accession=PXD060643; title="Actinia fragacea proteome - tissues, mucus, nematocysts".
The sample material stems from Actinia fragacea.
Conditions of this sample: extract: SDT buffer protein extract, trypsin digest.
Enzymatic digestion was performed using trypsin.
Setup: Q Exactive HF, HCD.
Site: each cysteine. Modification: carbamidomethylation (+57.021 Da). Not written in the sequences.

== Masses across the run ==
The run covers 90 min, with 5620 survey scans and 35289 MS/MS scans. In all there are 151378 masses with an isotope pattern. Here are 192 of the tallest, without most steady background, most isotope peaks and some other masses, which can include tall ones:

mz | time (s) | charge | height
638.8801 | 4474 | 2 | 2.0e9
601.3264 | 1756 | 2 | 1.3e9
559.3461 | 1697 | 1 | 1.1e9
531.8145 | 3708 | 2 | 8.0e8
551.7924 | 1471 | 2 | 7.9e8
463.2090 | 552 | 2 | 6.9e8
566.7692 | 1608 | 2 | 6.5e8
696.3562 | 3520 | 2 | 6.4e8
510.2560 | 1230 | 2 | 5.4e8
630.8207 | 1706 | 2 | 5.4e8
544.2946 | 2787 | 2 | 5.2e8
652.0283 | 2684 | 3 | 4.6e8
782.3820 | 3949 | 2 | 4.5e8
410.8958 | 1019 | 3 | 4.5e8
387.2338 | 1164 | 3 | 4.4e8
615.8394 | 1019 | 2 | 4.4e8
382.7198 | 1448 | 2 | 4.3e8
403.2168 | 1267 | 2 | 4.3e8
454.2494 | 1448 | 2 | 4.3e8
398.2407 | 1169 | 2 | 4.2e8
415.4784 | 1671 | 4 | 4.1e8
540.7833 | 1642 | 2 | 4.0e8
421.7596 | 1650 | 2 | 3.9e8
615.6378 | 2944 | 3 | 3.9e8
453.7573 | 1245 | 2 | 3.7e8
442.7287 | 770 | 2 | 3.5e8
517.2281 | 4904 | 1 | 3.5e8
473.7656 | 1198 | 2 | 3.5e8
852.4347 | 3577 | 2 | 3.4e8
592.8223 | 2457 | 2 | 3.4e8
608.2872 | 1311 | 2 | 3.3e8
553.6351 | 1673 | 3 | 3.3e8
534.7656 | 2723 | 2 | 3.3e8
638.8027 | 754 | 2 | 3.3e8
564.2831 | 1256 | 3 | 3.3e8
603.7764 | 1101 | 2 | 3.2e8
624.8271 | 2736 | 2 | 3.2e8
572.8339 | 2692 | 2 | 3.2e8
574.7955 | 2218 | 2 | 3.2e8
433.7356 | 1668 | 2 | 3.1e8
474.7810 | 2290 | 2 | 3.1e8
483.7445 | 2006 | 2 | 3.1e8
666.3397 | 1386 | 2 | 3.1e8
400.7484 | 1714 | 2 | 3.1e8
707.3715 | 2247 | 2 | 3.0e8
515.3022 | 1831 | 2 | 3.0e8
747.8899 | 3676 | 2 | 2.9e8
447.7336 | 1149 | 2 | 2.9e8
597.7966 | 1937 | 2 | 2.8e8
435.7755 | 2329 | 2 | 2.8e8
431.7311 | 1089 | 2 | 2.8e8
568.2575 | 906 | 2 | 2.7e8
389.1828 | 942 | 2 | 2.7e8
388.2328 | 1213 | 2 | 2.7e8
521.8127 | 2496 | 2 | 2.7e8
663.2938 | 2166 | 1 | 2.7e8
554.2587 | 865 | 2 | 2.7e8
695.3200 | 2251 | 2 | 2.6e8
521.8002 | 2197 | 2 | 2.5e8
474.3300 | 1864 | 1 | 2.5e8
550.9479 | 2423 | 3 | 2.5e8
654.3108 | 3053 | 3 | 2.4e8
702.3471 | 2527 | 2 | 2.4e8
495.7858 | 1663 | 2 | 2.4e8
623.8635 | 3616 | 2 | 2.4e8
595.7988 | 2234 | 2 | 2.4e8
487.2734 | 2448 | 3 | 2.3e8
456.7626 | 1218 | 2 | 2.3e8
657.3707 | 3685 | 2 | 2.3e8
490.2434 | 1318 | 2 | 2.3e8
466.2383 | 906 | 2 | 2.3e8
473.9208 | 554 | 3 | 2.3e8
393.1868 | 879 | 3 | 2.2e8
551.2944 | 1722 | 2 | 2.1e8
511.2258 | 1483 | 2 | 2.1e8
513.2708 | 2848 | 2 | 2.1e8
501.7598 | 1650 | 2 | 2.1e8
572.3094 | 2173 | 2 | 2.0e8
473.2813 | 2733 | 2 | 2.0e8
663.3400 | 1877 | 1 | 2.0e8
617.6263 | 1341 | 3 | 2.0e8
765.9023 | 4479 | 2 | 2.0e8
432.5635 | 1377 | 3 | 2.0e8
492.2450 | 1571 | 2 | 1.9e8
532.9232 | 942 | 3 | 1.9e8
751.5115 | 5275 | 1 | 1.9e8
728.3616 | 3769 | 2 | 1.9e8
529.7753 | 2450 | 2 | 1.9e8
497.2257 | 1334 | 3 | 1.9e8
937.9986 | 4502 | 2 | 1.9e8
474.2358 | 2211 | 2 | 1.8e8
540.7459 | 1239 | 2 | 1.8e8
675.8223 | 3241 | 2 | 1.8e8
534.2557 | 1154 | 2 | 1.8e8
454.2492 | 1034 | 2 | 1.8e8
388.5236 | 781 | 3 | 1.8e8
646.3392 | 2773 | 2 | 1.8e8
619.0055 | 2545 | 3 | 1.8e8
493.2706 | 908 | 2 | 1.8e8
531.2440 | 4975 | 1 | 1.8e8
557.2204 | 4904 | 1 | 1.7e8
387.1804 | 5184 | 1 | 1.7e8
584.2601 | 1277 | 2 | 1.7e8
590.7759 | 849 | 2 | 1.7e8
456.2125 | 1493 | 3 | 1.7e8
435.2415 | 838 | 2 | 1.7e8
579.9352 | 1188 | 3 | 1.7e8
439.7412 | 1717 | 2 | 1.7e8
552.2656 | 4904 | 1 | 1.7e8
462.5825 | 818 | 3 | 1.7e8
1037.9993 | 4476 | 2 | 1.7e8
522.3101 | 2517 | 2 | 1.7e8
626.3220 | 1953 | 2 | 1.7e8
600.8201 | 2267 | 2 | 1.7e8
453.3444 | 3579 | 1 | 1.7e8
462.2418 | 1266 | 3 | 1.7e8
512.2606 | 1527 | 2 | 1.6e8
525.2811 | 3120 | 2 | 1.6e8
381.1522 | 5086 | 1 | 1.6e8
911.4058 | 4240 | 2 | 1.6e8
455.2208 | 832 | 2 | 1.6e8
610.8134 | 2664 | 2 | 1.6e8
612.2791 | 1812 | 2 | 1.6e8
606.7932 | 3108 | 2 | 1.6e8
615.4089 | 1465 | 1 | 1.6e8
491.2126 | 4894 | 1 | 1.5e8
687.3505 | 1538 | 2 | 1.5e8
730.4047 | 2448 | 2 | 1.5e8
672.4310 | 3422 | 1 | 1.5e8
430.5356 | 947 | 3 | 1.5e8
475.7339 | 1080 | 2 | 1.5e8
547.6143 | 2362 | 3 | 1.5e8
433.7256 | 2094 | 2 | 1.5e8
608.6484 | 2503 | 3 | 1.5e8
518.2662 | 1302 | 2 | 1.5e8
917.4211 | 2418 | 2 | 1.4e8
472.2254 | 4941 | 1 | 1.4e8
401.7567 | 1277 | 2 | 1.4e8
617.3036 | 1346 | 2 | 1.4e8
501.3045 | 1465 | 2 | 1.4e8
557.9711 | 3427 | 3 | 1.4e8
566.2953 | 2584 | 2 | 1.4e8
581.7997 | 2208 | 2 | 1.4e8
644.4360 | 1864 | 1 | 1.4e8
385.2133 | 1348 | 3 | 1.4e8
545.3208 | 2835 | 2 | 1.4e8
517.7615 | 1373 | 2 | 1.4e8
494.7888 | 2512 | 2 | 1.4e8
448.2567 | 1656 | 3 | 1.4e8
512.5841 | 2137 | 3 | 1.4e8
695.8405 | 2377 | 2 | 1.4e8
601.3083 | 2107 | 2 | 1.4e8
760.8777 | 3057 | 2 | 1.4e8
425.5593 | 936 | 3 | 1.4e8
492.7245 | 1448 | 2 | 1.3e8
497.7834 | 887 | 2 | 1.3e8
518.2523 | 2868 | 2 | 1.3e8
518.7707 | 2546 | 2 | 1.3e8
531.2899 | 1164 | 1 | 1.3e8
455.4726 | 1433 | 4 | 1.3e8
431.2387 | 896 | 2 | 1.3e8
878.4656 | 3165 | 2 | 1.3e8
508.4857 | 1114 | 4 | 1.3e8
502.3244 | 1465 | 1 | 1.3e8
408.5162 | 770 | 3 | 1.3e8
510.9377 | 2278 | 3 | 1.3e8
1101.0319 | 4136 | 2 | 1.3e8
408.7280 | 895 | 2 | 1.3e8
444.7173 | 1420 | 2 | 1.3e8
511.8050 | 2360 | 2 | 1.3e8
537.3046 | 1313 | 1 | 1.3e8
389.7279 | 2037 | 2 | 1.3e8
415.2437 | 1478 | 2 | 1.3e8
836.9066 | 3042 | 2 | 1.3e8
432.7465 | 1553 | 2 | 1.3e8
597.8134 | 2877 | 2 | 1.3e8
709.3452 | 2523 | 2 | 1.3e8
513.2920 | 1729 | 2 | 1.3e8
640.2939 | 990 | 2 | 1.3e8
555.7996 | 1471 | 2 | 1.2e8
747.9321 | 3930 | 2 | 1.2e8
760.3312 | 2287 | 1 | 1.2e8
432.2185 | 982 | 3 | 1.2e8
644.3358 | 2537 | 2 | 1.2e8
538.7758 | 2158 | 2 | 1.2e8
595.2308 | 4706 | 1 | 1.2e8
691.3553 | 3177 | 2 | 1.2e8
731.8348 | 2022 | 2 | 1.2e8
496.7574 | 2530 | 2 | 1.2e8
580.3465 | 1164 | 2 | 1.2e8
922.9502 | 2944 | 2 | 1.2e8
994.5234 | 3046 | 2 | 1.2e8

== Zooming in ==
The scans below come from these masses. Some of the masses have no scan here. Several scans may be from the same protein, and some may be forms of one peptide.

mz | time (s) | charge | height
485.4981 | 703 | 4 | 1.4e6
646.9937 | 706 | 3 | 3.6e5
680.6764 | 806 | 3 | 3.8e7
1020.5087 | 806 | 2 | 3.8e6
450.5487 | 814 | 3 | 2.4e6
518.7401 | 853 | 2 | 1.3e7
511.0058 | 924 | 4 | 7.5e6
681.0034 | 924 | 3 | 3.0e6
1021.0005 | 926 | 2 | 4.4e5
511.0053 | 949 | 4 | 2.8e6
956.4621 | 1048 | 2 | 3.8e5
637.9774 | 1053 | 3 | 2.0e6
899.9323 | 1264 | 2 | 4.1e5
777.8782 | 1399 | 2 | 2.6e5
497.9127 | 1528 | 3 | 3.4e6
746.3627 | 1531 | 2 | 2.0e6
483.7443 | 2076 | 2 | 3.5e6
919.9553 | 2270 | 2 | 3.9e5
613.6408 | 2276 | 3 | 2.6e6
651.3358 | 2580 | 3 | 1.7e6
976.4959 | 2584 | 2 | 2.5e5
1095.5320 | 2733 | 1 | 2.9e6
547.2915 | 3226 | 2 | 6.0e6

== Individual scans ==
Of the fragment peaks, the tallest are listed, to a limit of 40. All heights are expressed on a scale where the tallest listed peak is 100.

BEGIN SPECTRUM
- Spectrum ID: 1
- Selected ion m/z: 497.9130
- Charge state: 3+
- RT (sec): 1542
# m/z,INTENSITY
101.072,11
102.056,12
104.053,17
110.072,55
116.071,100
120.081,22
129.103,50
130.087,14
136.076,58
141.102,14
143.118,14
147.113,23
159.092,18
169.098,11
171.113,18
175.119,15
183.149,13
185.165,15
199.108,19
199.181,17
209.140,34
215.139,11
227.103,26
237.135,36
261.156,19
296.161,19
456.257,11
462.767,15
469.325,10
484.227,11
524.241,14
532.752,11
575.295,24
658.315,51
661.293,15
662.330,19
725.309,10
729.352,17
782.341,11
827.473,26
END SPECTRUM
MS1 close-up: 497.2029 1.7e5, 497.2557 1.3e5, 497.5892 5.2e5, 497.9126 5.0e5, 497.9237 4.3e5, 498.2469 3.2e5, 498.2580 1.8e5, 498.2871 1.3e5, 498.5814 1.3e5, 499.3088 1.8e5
Candidates:
- DRLASDATSWQNK - high, 99%
From: Major antigen-like (LOC116302485, A0A6P8ILG1, Actinia tenebrosa)
Peak annotations: y1 at 147.113, y2 at 261.156, y4 at 575.295, y5 at 662.330, b4 at 456.257, b6 at 658.315, b7 at 729.352, y1-18 at 129.103, y1-17 at 130.087, Q immonium at 101.072, W immonium at 159.092

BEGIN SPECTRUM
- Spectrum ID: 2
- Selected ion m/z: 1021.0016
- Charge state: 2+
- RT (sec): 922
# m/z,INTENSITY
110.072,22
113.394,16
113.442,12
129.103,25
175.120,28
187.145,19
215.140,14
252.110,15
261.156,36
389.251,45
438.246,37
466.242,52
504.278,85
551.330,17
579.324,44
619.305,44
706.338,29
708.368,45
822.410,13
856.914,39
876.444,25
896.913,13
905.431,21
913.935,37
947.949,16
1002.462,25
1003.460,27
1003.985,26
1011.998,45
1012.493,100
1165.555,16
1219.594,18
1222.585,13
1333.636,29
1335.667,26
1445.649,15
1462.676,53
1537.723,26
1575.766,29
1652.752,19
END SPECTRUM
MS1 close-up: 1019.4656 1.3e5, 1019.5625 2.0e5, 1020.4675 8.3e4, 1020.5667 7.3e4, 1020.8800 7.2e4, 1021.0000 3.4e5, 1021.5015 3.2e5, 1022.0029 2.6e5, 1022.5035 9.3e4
Candidates:
- TINHLENTNQGLSN[Deamidated]DKNK - high, 99%
From: Major antigen-like (LOC116302485, A0A6P8ILG1, Actinia tenebrosa)
Peak annotations: y2 at 261.156, y3 at 389.251, y4 at 504.278, y5 at 619.305, y6 at 706.338, y8 at 876.444, y11 at 1219.594, y12 at 1333.636, y13 at 1462.676, y14 at 1575.766, y15^2 at 856.914, y16^2 at 913.935, b2 at 215.140, b4 at 466.242, b5 at 579.324, b6 at 708.368, b7 at 822.410, b10 at 1165.555, b11 at 1222.585, b12 at 1335.667, b14 at 1537.723, b15 at 1652.752, b17^2 at 947.949, y1-18 at 129.103, y13-17 at 1445.649, a2 at 187.145, a4 at 438.246, a5 at 551.330, precursor-18^2 at 1011.998, precursor-17^2 at 1012.493, internal NH at 252.110, H immonium at 110.072

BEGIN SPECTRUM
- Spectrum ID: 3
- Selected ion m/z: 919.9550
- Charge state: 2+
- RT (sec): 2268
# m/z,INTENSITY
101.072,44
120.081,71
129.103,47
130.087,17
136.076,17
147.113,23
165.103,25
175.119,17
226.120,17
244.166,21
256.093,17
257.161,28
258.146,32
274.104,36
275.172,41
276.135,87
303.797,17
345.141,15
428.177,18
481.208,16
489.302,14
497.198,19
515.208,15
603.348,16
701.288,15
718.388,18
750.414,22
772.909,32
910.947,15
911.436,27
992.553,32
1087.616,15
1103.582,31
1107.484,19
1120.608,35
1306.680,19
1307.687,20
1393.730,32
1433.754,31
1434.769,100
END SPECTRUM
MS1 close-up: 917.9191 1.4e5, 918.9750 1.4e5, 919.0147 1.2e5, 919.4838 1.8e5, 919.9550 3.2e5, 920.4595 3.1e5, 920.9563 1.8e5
Candidates:
- ASDATSWQNKFNTLQK - high, 99%
From: Major antigen-like (LOC116302485, A0A6P8ILG1, Actinia tenebrosa)
Peak annotations: y1 at 147.113, y2 at 275.172, y4 at 489.302, y5 at 603.348, y6 at 750.414, y8 at 992.553, y9 at 1120.608, y10 at 1306.680, y11 at 1393.730, b3 at 274.104, b4 at 345.141, y1-18 at 129.103, y1-17 at 130.087, y2-18 at 257.161, y2-17 at 258.146, y9-17 at 1103.582, b3-18 at 256.093, b5-18 at 428.177, b6-18 at 515.208, b7-18 at 701.288, precursor-18^2 at 910.947, precursor-17^2 at 911.436, Q immonium at 101.072, F immonium at 120.081, y10+i at 1307.687

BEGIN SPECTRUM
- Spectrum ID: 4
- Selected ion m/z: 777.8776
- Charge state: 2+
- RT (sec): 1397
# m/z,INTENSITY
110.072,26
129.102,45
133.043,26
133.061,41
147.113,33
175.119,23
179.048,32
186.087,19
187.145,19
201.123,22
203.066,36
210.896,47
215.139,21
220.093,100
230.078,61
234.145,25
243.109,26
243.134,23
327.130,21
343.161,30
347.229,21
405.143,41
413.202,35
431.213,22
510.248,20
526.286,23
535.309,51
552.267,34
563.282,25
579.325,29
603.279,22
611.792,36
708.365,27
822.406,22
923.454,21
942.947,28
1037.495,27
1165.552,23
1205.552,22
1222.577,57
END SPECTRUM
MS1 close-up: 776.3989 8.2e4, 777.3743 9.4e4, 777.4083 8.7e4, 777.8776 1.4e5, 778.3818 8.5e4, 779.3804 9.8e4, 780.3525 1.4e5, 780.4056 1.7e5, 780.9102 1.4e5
Relative to scan 2, this peptide measures about 486.25 Da lighter. The peaks in common include scan 2's b2, b5, b6, b7, b10 and b11. Moved by the same mass: scan 2's y5 to 133.061 (y1 here), y6 to 220.093 (y2 here).
Candidates:
- TINHLENTNQGLSN - high, 99%
From: Major antigen-like (LOC116302485, A0A6P8ILG1, Actinia tenebrosa)
Peak annotations: y1 at 133.061, y2 at 220.093, b2 at 215.139, b5 at 579.325, b6 at 708.365, b7 at 822.406, b8 at 923.454, b9 at 1037.495, b10 at 1165.552, b11 at 1222.577, b11^2 at 611.792, y2-17 at 203.066, b9-18^2 at 510.248, b11-17 at 1205.552, b11-17^2 at 603.279, a2 at 187.145, internal QG at 186.087, internal LS at 201.123, internal NQ at 243.109, internal LE at 243.134, H immonium at 110.072

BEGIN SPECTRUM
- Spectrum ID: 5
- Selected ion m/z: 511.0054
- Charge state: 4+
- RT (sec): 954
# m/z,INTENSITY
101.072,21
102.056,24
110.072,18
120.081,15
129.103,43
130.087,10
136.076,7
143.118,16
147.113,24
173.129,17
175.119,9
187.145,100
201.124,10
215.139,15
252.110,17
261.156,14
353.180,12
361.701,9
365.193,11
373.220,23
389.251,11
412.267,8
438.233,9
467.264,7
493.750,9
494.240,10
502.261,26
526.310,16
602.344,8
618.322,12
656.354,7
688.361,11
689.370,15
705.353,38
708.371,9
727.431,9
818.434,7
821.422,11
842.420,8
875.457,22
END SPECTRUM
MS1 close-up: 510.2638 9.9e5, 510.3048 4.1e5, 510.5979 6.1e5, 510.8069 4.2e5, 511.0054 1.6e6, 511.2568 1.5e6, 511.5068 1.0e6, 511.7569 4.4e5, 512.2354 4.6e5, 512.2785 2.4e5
The same neutral mass as scan 2, in a different charge state. A modification may sit on another residue here, which would move the fragments between the two sites. Shared peaks include scan 2's b2, b6, y2 and y3.
Candidates:
- TINHLENTN[Deamidated]QGLSNDKNK - low, 50%
- TINHLEN[Deamidated]TNQGLSNDKNK - very low, 35%
- TIN[Deamidated]HLENTNQGLSNDKNK - very low, 5%
The peaks do not settle the modification site.
From: Major antigen-like (LOC116302485, A0A6P8ILG1, Actinia tenebrosa)
Peak annotations under the best match: y1 at 147.113, y2 at 261.156, y3 at 389.251, y5 at 618.322, y6 at 705.353, y6^2 at 353.180, y7 at 818.434, y8 at 875.457, y8^2 at 438.233, y9^2 at 502.261, b2 at 215.139, b6 at 708.371, y1-18 at 129.103, y1-17 at 130.087, y9-17^2 at 493.750, a2 at 187.145, internal LS-28 at 173.129, internal LS at 201.124, internal NH at 252.110, internal INH at 365.193, internal NHLE at 494.240, Q immonium at 101.072, E immonium at 102.056, H immonium at 110.072

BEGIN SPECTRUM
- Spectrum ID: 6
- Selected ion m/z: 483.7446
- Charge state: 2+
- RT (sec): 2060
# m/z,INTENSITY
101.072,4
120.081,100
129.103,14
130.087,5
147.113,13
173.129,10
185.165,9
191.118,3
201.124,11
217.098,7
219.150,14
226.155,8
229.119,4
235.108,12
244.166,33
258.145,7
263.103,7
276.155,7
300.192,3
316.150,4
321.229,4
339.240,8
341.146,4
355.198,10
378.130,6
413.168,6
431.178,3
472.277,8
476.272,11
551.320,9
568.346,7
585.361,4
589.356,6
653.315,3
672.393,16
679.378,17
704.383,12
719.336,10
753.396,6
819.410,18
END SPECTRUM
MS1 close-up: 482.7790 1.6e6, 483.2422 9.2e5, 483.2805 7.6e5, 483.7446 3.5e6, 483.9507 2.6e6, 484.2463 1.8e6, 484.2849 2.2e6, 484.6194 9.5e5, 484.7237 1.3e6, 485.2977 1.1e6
Candidates:
- FDDISIEK - high, 99%
From: Major antigen-like (LOC116302485, A0A6P8ILG1, Actinia tenebrosa)
Peak annotations: y1 at 147.113, y2 at 276.155, y4 at 476.272, y5 at 589.356, y6 at 704.383, y7 at 819.410, b2 at 263.103, b3 at 378.130, y1-18 at 129.103, y1-17 at 130.087, y2-18 at 258.145, a2 at 235.108, internal IS-28 at 173.129, internal IS at 201.124, internal DI at 229.119, internal DIS at 316.150, internal DDIS at 431.178, F immonium at 120.081

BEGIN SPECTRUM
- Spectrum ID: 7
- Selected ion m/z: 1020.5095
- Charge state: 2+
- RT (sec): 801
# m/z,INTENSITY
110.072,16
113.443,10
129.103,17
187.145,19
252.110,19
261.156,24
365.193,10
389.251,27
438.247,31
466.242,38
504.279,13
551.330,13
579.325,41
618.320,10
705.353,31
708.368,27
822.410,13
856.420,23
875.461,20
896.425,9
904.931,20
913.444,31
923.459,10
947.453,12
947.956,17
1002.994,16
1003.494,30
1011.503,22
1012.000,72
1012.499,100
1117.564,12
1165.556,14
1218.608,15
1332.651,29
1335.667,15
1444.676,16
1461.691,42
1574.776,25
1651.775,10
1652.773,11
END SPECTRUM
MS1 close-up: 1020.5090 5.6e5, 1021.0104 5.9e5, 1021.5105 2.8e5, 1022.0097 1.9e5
Relative to scan 2, the neutral mass is about 0.98 Da lighter. Shared peaks include that scan's b5, b6, b7, b10, b12, y2, y3 and y4. Moved by the same mass, divided by the ion's charge: scan 2's b15 to 1651.775, b17^2 to 947.453, y5 to 618.320, y6 to 705.353, y8 to 875.461.
Candidates:
- TINHLENTNQGLSNDKNK - high, 99%
From: Major antigen-like (LOC116302485, A0A6P8ILG1, Actinia tenebrosa)
Peak annotations: y2 at 261.156, y3 at 389.251, y4 at 504.279, y5 at 618.320, y6 at 705.353, y8 at 875.461, y10 at 1117.564, y11 at 1218.608, y12 at 1332.651, y13 at 1461.691, y14 at 1574.776, y15^2 at 856.420, y16^2 at 913.444, b4 at 466.242, b5 at 579.325, b6 at 708.368, b7 at 822.410, b8 at 923.459, b10 at 1165.556, b12 at 1335.667, b15 at 1651.775, b17^2 at 947.453, y1-18 at 129.103, y13-17 at 1444.676, y16-17^2 at 904.931, a2 at 187.145, a4 at 438.247, a5 at 551.330, precursor-18^2 at 1011.503, precursor-17^2 at 1012.000, internal NH at 252.110, internal INH at 365.193, H immonium at 110.072, b17^2+i at 947.956, precursor-17^2+i at 1012.499, b15+i at 1652.773

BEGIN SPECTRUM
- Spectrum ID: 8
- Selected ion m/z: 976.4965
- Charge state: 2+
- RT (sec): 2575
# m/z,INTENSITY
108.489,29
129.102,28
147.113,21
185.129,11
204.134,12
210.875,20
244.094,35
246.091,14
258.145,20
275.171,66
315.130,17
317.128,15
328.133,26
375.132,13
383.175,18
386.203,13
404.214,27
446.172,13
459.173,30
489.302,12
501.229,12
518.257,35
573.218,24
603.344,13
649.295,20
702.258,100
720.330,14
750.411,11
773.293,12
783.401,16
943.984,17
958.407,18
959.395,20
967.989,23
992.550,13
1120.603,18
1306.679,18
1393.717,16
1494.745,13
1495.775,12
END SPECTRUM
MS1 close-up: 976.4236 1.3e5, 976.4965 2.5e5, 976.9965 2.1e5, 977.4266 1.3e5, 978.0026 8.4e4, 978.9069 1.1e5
Against scan 3, the neutral mass is about 113.08 Da heavier. Shared peaks include that scan's y2, y4, y5, y6, y8, y9, y10 and y11.
Candidates:
- LASDATSWQNKFNTLQK - high, 99%
From: Major antigen-like (LOC116302485, A0A6P8ILG1, Actinia tenebrosa)
Peak annotations: y1 at 147.113, y2 at 275.171, y4 at 489.302, y5 at 603.344, y6 at 750.411, y8 at 992.550, y9 at 1120.603, y10 at 1306.679, y11 at 1393.717, y12 at 1494.745, y13^2 at 783.401, b2 at 185.129, y1-18 at 129.102, y2-17 at 258.145, precursor-17^2 at 967.989

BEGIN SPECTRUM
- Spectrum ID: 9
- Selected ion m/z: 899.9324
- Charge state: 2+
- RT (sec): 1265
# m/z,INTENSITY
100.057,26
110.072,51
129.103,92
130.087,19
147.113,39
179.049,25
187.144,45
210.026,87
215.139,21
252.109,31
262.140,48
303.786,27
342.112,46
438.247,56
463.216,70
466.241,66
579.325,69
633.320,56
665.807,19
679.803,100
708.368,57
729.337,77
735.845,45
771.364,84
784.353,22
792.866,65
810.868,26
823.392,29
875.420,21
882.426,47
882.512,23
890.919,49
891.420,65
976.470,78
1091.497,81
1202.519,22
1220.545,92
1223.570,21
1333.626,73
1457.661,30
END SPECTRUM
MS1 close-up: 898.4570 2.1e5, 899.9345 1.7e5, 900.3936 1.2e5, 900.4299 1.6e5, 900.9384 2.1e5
Compared with scan 2, the neutral mass is about 242.14 Da lighter. Shared peaks include that scan's b2, b4, b5 and b6. Shifted by that mass: that scan's y3 to 147.113 (y1 here), y4 to 262.140 (y2 here), y12 to 1091.497 (y10 here), y13 to 1220.545 (y11 here), y14 to 1333.626 (y12 here).
Candidates:
- TINHLEN[Deamidated]TNQGLSNDK - high, 99%
From: Major antigen-like (LOC116302485, A0A6P8ILG1, Actinia tenebrosa)
Peak annotations: y1 at 147.113, y2 at 262.140, y4 at 463.216, y6 at 633.320, y8 at 875.420, y9 at 976.470, y10 at 1091.497, y11 at 1220.545, y12 at 1333.626, y13^2 at 735.845, y14^2 at 792.866, b2 at 215.139, b4 at 466.241, b5 at 579.325, b6 at 708.368, b7 at 823.392, b11 at 1223.570, y1-18 at 129.103, y1-17 at 130.087, y11-18 at 1202.519, y14-17^2 at 784.353, a2 at 187.144, a4 at 438.247, precursor-18^2 at 890.919, precursor-17^2 at 891.420, internal NH at 252.109, H immonium at 110.072

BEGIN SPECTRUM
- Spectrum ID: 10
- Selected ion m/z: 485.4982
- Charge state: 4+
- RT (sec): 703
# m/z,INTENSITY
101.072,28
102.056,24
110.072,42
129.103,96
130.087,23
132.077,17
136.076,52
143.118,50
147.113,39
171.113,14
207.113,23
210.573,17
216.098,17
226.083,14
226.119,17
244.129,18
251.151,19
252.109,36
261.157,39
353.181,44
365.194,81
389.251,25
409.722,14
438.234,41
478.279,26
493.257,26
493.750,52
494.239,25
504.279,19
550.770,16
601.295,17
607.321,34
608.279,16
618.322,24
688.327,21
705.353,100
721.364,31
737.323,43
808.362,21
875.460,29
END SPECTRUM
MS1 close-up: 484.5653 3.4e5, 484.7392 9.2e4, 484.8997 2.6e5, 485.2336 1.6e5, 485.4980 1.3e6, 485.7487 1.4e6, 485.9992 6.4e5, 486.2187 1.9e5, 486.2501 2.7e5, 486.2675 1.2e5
Relative to scan 7, the neutral mass is about 101.04 Da lighter. The peaks in common include scan 7's y2, y3, y4, y5, y6 and y8. Moved by the same mass: scan 7's b4 to 365.194 (b3 here), b5 to 478.279 (b4 here), b6 to 607.321 (b5 here), b7 to 721.364 (b6 here).
Candidates:
- INHLENTNQGLSNDKNK - high, 99%
From: Major antigen-like (LOC116302485, A0A6P8ILG1, Actinia tenebrosa)
Peak annotations: y1 at 147.113, y2 at 261.157, y3 at 389.251, y4 at 504.279, y5 at 618.322, y6 at 705.353, y6^2 at 353.181, y7^2 at 409.722, y8 at 875.460, y8^2 at 438.234, b3 at 365.194, b4 at 478.279, b5 at 607.321, b6 at 721.364, y1-18 at 129.103, y1-17 at 130.087, y2-17 at 244.129, y5-17 at 601.295, y6-17 at 688.327, y9-18^2 at 493.257, y9-17^2 at 493.750, y10-17^2 at 550.770, internal GL-28 at 143.118, internal GL at 171.113, internal NT at 216.098, internal HL at 251.151, internal NH at 252.109, internal NHLE at 494.239, Q immonium at 101.072, E immonium at 102.056, H immonium at 110.072

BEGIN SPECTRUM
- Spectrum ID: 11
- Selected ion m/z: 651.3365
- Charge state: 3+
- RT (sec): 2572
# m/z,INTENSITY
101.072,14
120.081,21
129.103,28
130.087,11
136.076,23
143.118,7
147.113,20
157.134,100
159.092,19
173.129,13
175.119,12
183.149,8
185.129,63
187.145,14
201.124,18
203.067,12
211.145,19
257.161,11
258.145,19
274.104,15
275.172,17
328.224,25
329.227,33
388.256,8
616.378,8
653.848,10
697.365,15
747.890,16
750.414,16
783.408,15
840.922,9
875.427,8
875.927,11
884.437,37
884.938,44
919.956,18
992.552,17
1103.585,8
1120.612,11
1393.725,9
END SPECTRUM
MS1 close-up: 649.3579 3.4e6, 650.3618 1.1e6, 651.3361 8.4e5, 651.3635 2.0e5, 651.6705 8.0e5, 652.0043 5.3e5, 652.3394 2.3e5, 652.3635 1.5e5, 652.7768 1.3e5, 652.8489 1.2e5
Same neutral mass as scan 8, at another charge and at about the same time. Shared peaks include that scan's b2, y1, y2, y6, y8, y9, y11 and y13^2.
Candidates:
- LASDATSWQNKFNTLQK - high, 99%
From: Major antigen-like (LOC116302485, A0A6P8ILG1, Actinia tenebrosa)
Peak annotations: y1 at 147.113, y2 at 275.172, y3 at 388.256, y6 at 750.414, y8 at 992.552, y9 at 1120.612, y10^2 at 653.848, y11 at 1393.725, y11^2 at 697.365, y12^2 at 747.890, y13^2 at 783.408, y14^2 at 840.922, y15^2 at 884.437, y16^2 at 919.956, b2 at 185.129, y1-18 at 129.103, y1-17 at 130.087, y2-18 at 257.161, y2-17 at 258.145, y9-17 at 1103.585, y15-18^2 at 875.427, y15-17^2 at 875.927, a2 at 157.134, internal SD at 203.067, internal ASD at 274.104, Q immonium at 101.072, F immonium at 120.081, W immonium at 159.092, y15^2+i at 884.938

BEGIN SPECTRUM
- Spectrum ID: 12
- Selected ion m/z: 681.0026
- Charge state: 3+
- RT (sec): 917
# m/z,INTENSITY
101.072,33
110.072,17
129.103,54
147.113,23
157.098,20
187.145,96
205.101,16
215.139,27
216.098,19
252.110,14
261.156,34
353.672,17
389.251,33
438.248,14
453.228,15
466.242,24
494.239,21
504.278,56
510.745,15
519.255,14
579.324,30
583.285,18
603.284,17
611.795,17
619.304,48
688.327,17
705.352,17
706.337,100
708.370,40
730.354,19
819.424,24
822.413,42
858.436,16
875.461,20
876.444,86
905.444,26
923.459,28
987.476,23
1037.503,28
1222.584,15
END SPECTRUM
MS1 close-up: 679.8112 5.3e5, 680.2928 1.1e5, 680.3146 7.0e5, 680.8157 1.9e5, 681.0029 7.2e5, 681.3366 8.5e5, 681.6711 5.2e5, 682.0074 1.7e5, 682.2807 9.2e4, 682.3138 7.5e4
The same neutral mass as scan 2, at another charge and at about the same time. Recurring here: scan 2's b7, b11, y2, y3, y4, y5, y6 and y8.
Candidates:
- TINHLENTNQGLSN[Deamidated]DKNK - fairly high, 90%
From: Major antigen-like (LOC116302485, A0A6P8ILG1, Actinia tenebrosa)
Peak annotations: y1 at 147.113, y2 at 261.156, y3 at 389.251, y4 at 504.278, y5 at 619.304, y6 at 706.337, y6^2 at 353.672, y7 at 819.424, y8 at 876.444, b2 at 215.139, b4 at 466.242, b5 at 579.324, b6 at 708.370, b7 at 822.413, b8 at 923.459, b9 at 1037.503, b9^2 at 519.255, b10^2 at 583.285, b11 at 1222.584, b11^2 at 611.795, y1-18 at 129.103, y6-18 at 688.327, y8-18 at 858.436, y9-17 at 987.476, y9-17^2 at 494.239, b8-18 at 905.444, b8-18^2 at 453.228, b9-17^2 at 510.745, b11-17^2 at 603.284, a2 at 187.145, a4 at 438.248, internal NT at 216.098, internal NH at 252.110, Q immonium at 101.072, H immonium at 110.072

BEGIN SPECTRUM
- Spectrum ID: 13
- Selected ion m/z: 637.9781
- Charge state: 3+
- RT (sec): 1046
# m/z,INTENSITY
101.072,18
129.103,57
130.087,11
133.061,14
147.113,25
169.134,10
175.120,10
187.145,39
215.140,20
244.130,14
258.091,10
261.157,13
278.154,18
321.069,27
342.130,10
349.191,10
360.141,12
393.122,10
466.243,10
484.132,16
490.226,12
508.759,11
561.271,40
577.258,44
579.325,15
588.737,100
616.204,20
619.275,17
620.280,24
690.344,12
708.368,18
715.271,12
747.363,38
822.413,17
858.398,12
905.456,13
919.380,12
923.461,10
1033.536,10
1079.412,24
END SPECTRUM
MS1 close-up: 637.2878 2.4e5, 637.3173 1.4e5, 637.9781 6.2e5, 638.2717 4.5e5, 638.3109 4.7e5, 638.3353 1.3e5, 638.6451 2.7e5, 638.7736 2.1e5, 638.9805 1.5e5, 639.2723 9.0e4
Compared with scan 7, the neutral mass is about 128.09 Da lighter. Recurring here: that scan's b4, b5, b6, b7 and b8. Shifted by that mass: scan 7's y2 to 133.061 (y1 here), y3 to 261.157 (y2 here), y5 to 490.226 (y4 here), y6 to 577.258 (y5 here), y8 to 747.363 (y7 here).
Candidates:
- TINHLENTNQGLSNDKN - high, 99%
From: Major antigen-like (LOC116302485, A0A6P8ILG1, Actinia tenebrosa)
Peak annotations: y1 at 133.061, y2 at 261.157, y4 at 490.226, y5 at 577.258, y6 at 690.344, y7 at 747.363, b2 at 215.140, b4 at 466.243, b5 at 579.325, b6 at 708.368, b7 at 822.413, b8 at 923.461, y2-17 at 244.130, y8-17 at 858.398, b8-18 at 905.456, a2 at 187.145, Q immonium at 101.072

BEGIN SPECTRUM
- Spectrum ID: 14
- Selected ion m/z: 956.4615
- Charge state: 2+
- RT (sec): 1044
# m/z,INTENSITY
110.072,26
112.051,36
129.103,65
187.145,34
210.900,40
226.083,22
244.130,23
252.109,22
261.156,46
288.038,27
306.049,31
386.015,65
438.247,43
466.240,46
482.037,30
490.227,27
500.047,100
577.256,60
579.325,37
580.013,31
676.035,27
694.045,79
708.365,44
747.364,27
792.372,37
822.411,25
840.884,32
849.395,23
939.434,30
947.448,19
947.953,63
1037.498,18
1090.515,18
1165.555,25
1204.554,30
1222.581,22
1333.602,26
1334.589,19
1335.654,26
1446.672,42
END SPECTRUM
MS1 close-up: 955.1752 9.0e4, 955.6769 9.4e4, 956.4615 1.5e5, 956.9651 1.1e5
Same neutral mass as scan 13, in a different charge state and at about the same time. Shared peaks include that scan's b4, b5, b6, b7, y2, y4, y5 and y7.
Candidates:
- TINHLENTNQGLSNDKN - high, 99%
From: Major antigen-like (LOC116302485, A0A6P8ILG1, Actinia tenebrosa)
Peak annotations: y2 at 261.156, y4 at 490.227, y5 at 577.256, y7 at 747.364, y10 at 1090.515, y11 at 1204.554, y12 at 1333.602, y13 at 1446.672, y14^2 at 792.372, y15^2 at 849.395, b4 at 466.240, b5 at 579.325, b6 at 708.365, b7 at 822.411, b9 at 1037.498, b10 at 1165.555, b11 at 1222.581, b12 at 1335.654, y2-17 at 244.130, y15-17^2 at 840.884, a2 at 187.145, a4 at 438.247, precursor-18^2 at 947.448, precursor-17^2 at 947.953, internal NH at 252.109, H immonium at 110.072

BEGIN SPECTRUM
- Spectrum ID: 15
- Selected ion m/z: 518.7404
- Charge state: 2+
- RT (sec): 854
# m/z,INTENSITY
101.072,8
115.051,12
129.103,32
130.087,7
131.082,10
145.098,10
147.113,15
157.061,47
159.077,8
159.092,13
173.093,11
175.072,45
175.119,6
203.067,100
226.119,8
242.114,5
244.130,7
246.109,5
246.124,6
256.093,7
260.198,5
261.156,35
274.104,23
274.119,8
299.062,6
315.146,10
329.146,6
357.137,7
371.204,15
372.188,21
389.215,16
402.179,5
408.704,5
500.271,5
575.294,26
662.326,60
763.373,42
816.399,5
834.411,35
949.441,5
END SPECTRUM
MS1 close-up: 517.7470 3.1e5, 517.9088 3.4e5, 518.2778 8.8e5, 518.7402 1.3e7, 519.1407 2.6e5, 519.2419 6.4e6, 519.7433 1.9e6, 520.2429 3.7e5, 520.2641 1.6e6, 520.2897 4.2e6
Compared with scan 1, this peptide measures about 455.25 Da lighter. Recurring here: scan 1's y1, y2, y4 and y5. Shifted by that mass: scan 1's b6 to 203.067 (b2 here), b7 to 274.104 (b3 here).
Candidates:
- SDATSWQNK - high, 99%
From: Major antigen-like (LOC116302485, A0A6P8ILG1, Actinia tenebrosa)
Peak annotations: y1 at 147.113, y2 at 261.156, y3 at 389.215, y4 at 575.294, y5 at 662.326, y6 at 763.373, y7 at 834.411, y8 at 949.441, b2 at 203.067, b3 at 274.104, y1-18 at 129.103, y1-17 at 130.087, y2-17 at 244.130, y3-18 at 371.204, y3-17 at 372.188, y7-18 at 816.399, y7-18^2 at 408.704, b3-18 at 256.093, b4-18 at 357.137, a2 at 175.072, a3 at 246.109, internal AT-28 at 145.098, internal AT at 173.093, internal SW-28 at 246.124, internal SW at 274.119, internal WQ at 315.146, internal SWQ at 402.179, Q immonium at 101.072, W immonium at 159.092

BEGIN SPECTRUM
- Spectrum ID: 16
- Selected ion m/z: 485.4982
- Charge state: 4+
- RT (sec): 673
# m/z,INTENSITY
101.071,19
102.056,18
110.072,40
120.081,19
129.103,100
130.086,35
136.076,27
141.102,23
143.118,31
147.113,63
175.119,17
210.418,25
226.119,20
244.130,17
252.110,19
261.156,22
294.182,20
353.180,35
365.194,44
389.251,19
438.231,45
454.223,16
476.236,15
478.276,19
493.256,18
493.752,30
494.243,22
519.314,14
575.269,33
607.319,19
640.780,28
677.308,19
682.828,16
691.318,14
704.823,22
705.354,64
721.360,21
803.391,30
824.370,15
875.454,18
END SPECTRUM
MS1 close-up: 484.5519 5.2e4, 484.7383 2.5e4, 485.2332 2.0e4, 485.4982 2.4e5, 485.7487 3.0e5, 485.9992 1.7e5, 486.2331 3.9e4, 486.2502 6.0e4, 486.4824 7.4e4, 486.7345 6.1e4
The same precursor as scan 10. Recurring here: that scan's b6, y1, y2, y3, y6, y6^2, y8 and y8^2.
Candidates:
- INHLENTNQGLSNDKNK - high, 99%
From: Major antigen-like (LOC116302485, A0A6P8ILG1, Actinia tenebrosa)
Peak annotations: y1 at 147.113, y2 at 261.156, y3 at 389.251, y6 at 705.354, y6^2 at 353.180, y8 at 875.454, y8^2 at 438.231, b3 at 365.194, b4 at 478.276, b5 at 607.319, b6 at 721.360, y1-18 at 129.103, y1-17 at 130.086, y2-17 at 244.130, y9-18^2 at 493.256, y9-17^2 at 493.752, internal NH at 252.110, Q immonium at 101.071, E immonium at 102.056, H immonium at 110.072

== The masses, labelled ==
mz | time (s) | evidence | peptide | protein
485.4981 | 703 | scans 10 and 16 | INHLENTNQGLSNDKNK | Major antigen-like (A0A6P8ILG1)
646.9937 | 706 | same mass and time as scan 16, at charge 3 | INHLENTNQGLSNDKNK | Major antigen-like (A0A6P8ILG1)
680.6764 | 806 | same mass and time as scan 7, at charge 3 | TINHLENTNQGLSNDKNK | Major antigen-like (A0A6P8ILG1)
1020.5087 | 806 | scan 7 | TINHLENTNQGLSNDKNK | Major antigen-like (A0A6P8ILG1)
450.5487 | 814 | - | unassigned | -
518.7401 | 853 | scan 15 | SDATSWQNK | Major antigen-like (A0A6P8ILG1)
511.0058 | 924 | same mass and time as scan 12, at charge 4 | TINHLENTNQGLSN[Deamidated]DKNK | Major antigen-like (A0A6P8ILG1)
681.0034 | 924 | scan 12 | TINHLENTNQGLSN[Deamidated]DKNK | Major antigen-like (A0A6P8ILG1)
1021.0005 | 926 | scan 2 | TINHLENTNQGLSN[Deamidated]DKNK | Major antigen-like (A0A6P8ILG1)
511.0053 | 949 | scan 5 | TINHLENTN[Deamidated]QGLSNDKNK (site uncertain) | Major antigen-like (A0A6P8ILG1)
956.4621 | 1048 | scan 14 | TINHLENTNQGLSNDKN | Major antigen-like (A0A6P8ILG1)
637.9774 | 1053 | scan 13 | TINHLENTNQGLSNDKN | Major antigen-like (A0A6P8ILG1)
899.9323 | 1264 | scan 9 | TINHLEN[Deamidated]TNQGLSNDK | Major antigen-like (A0A6P8ILG1)
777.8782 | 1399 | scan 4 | TINHLENTNQGLSN | Major antigen-like (A0A6P8ILG1)
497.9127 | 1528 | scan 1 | DRLASDATSWQNK | Major antigen-like (A0A6P8ILG1)
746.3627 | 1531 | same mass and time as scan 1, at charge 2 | DRLASDATSWQNK | Major antigen-like (A0A6P8ILG1)
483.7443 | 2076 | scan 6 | FDDISIEK | Major antigen-like (A0A6P8ILG1)
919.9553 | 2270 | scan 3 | ASDATSWQNKFNTLQK | Major antigen-like (A0A6P8ILG1)
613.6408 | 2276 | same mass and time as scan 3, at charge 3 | ASDATSWQNKFNTLQK | Major antigen-like (A0A6P8ILG1)
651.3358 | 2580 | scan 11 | LASDATSWQNKFNTLQK | Major antigen-like (A0A6P8ILG1)
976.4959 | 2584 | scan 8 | LASDATSWQNKFNTLQK | Major antigen-like (A0A6P8ILG1)
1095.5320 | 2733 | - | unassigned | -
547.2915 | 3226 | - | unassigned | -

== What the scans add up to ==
- Scans 1, 2, 3, 4, 5, 6, 7, 8, 9, 10, 11, 12, 13, 14, 15 and 16: 10 peptides of Major antigen-like (LOC116302485, A0A6P8ILG1, Actinia tenebrosa). These scans cover residues 2420-2438, 2440-2447 and 2460-2477 of its 2835 residues.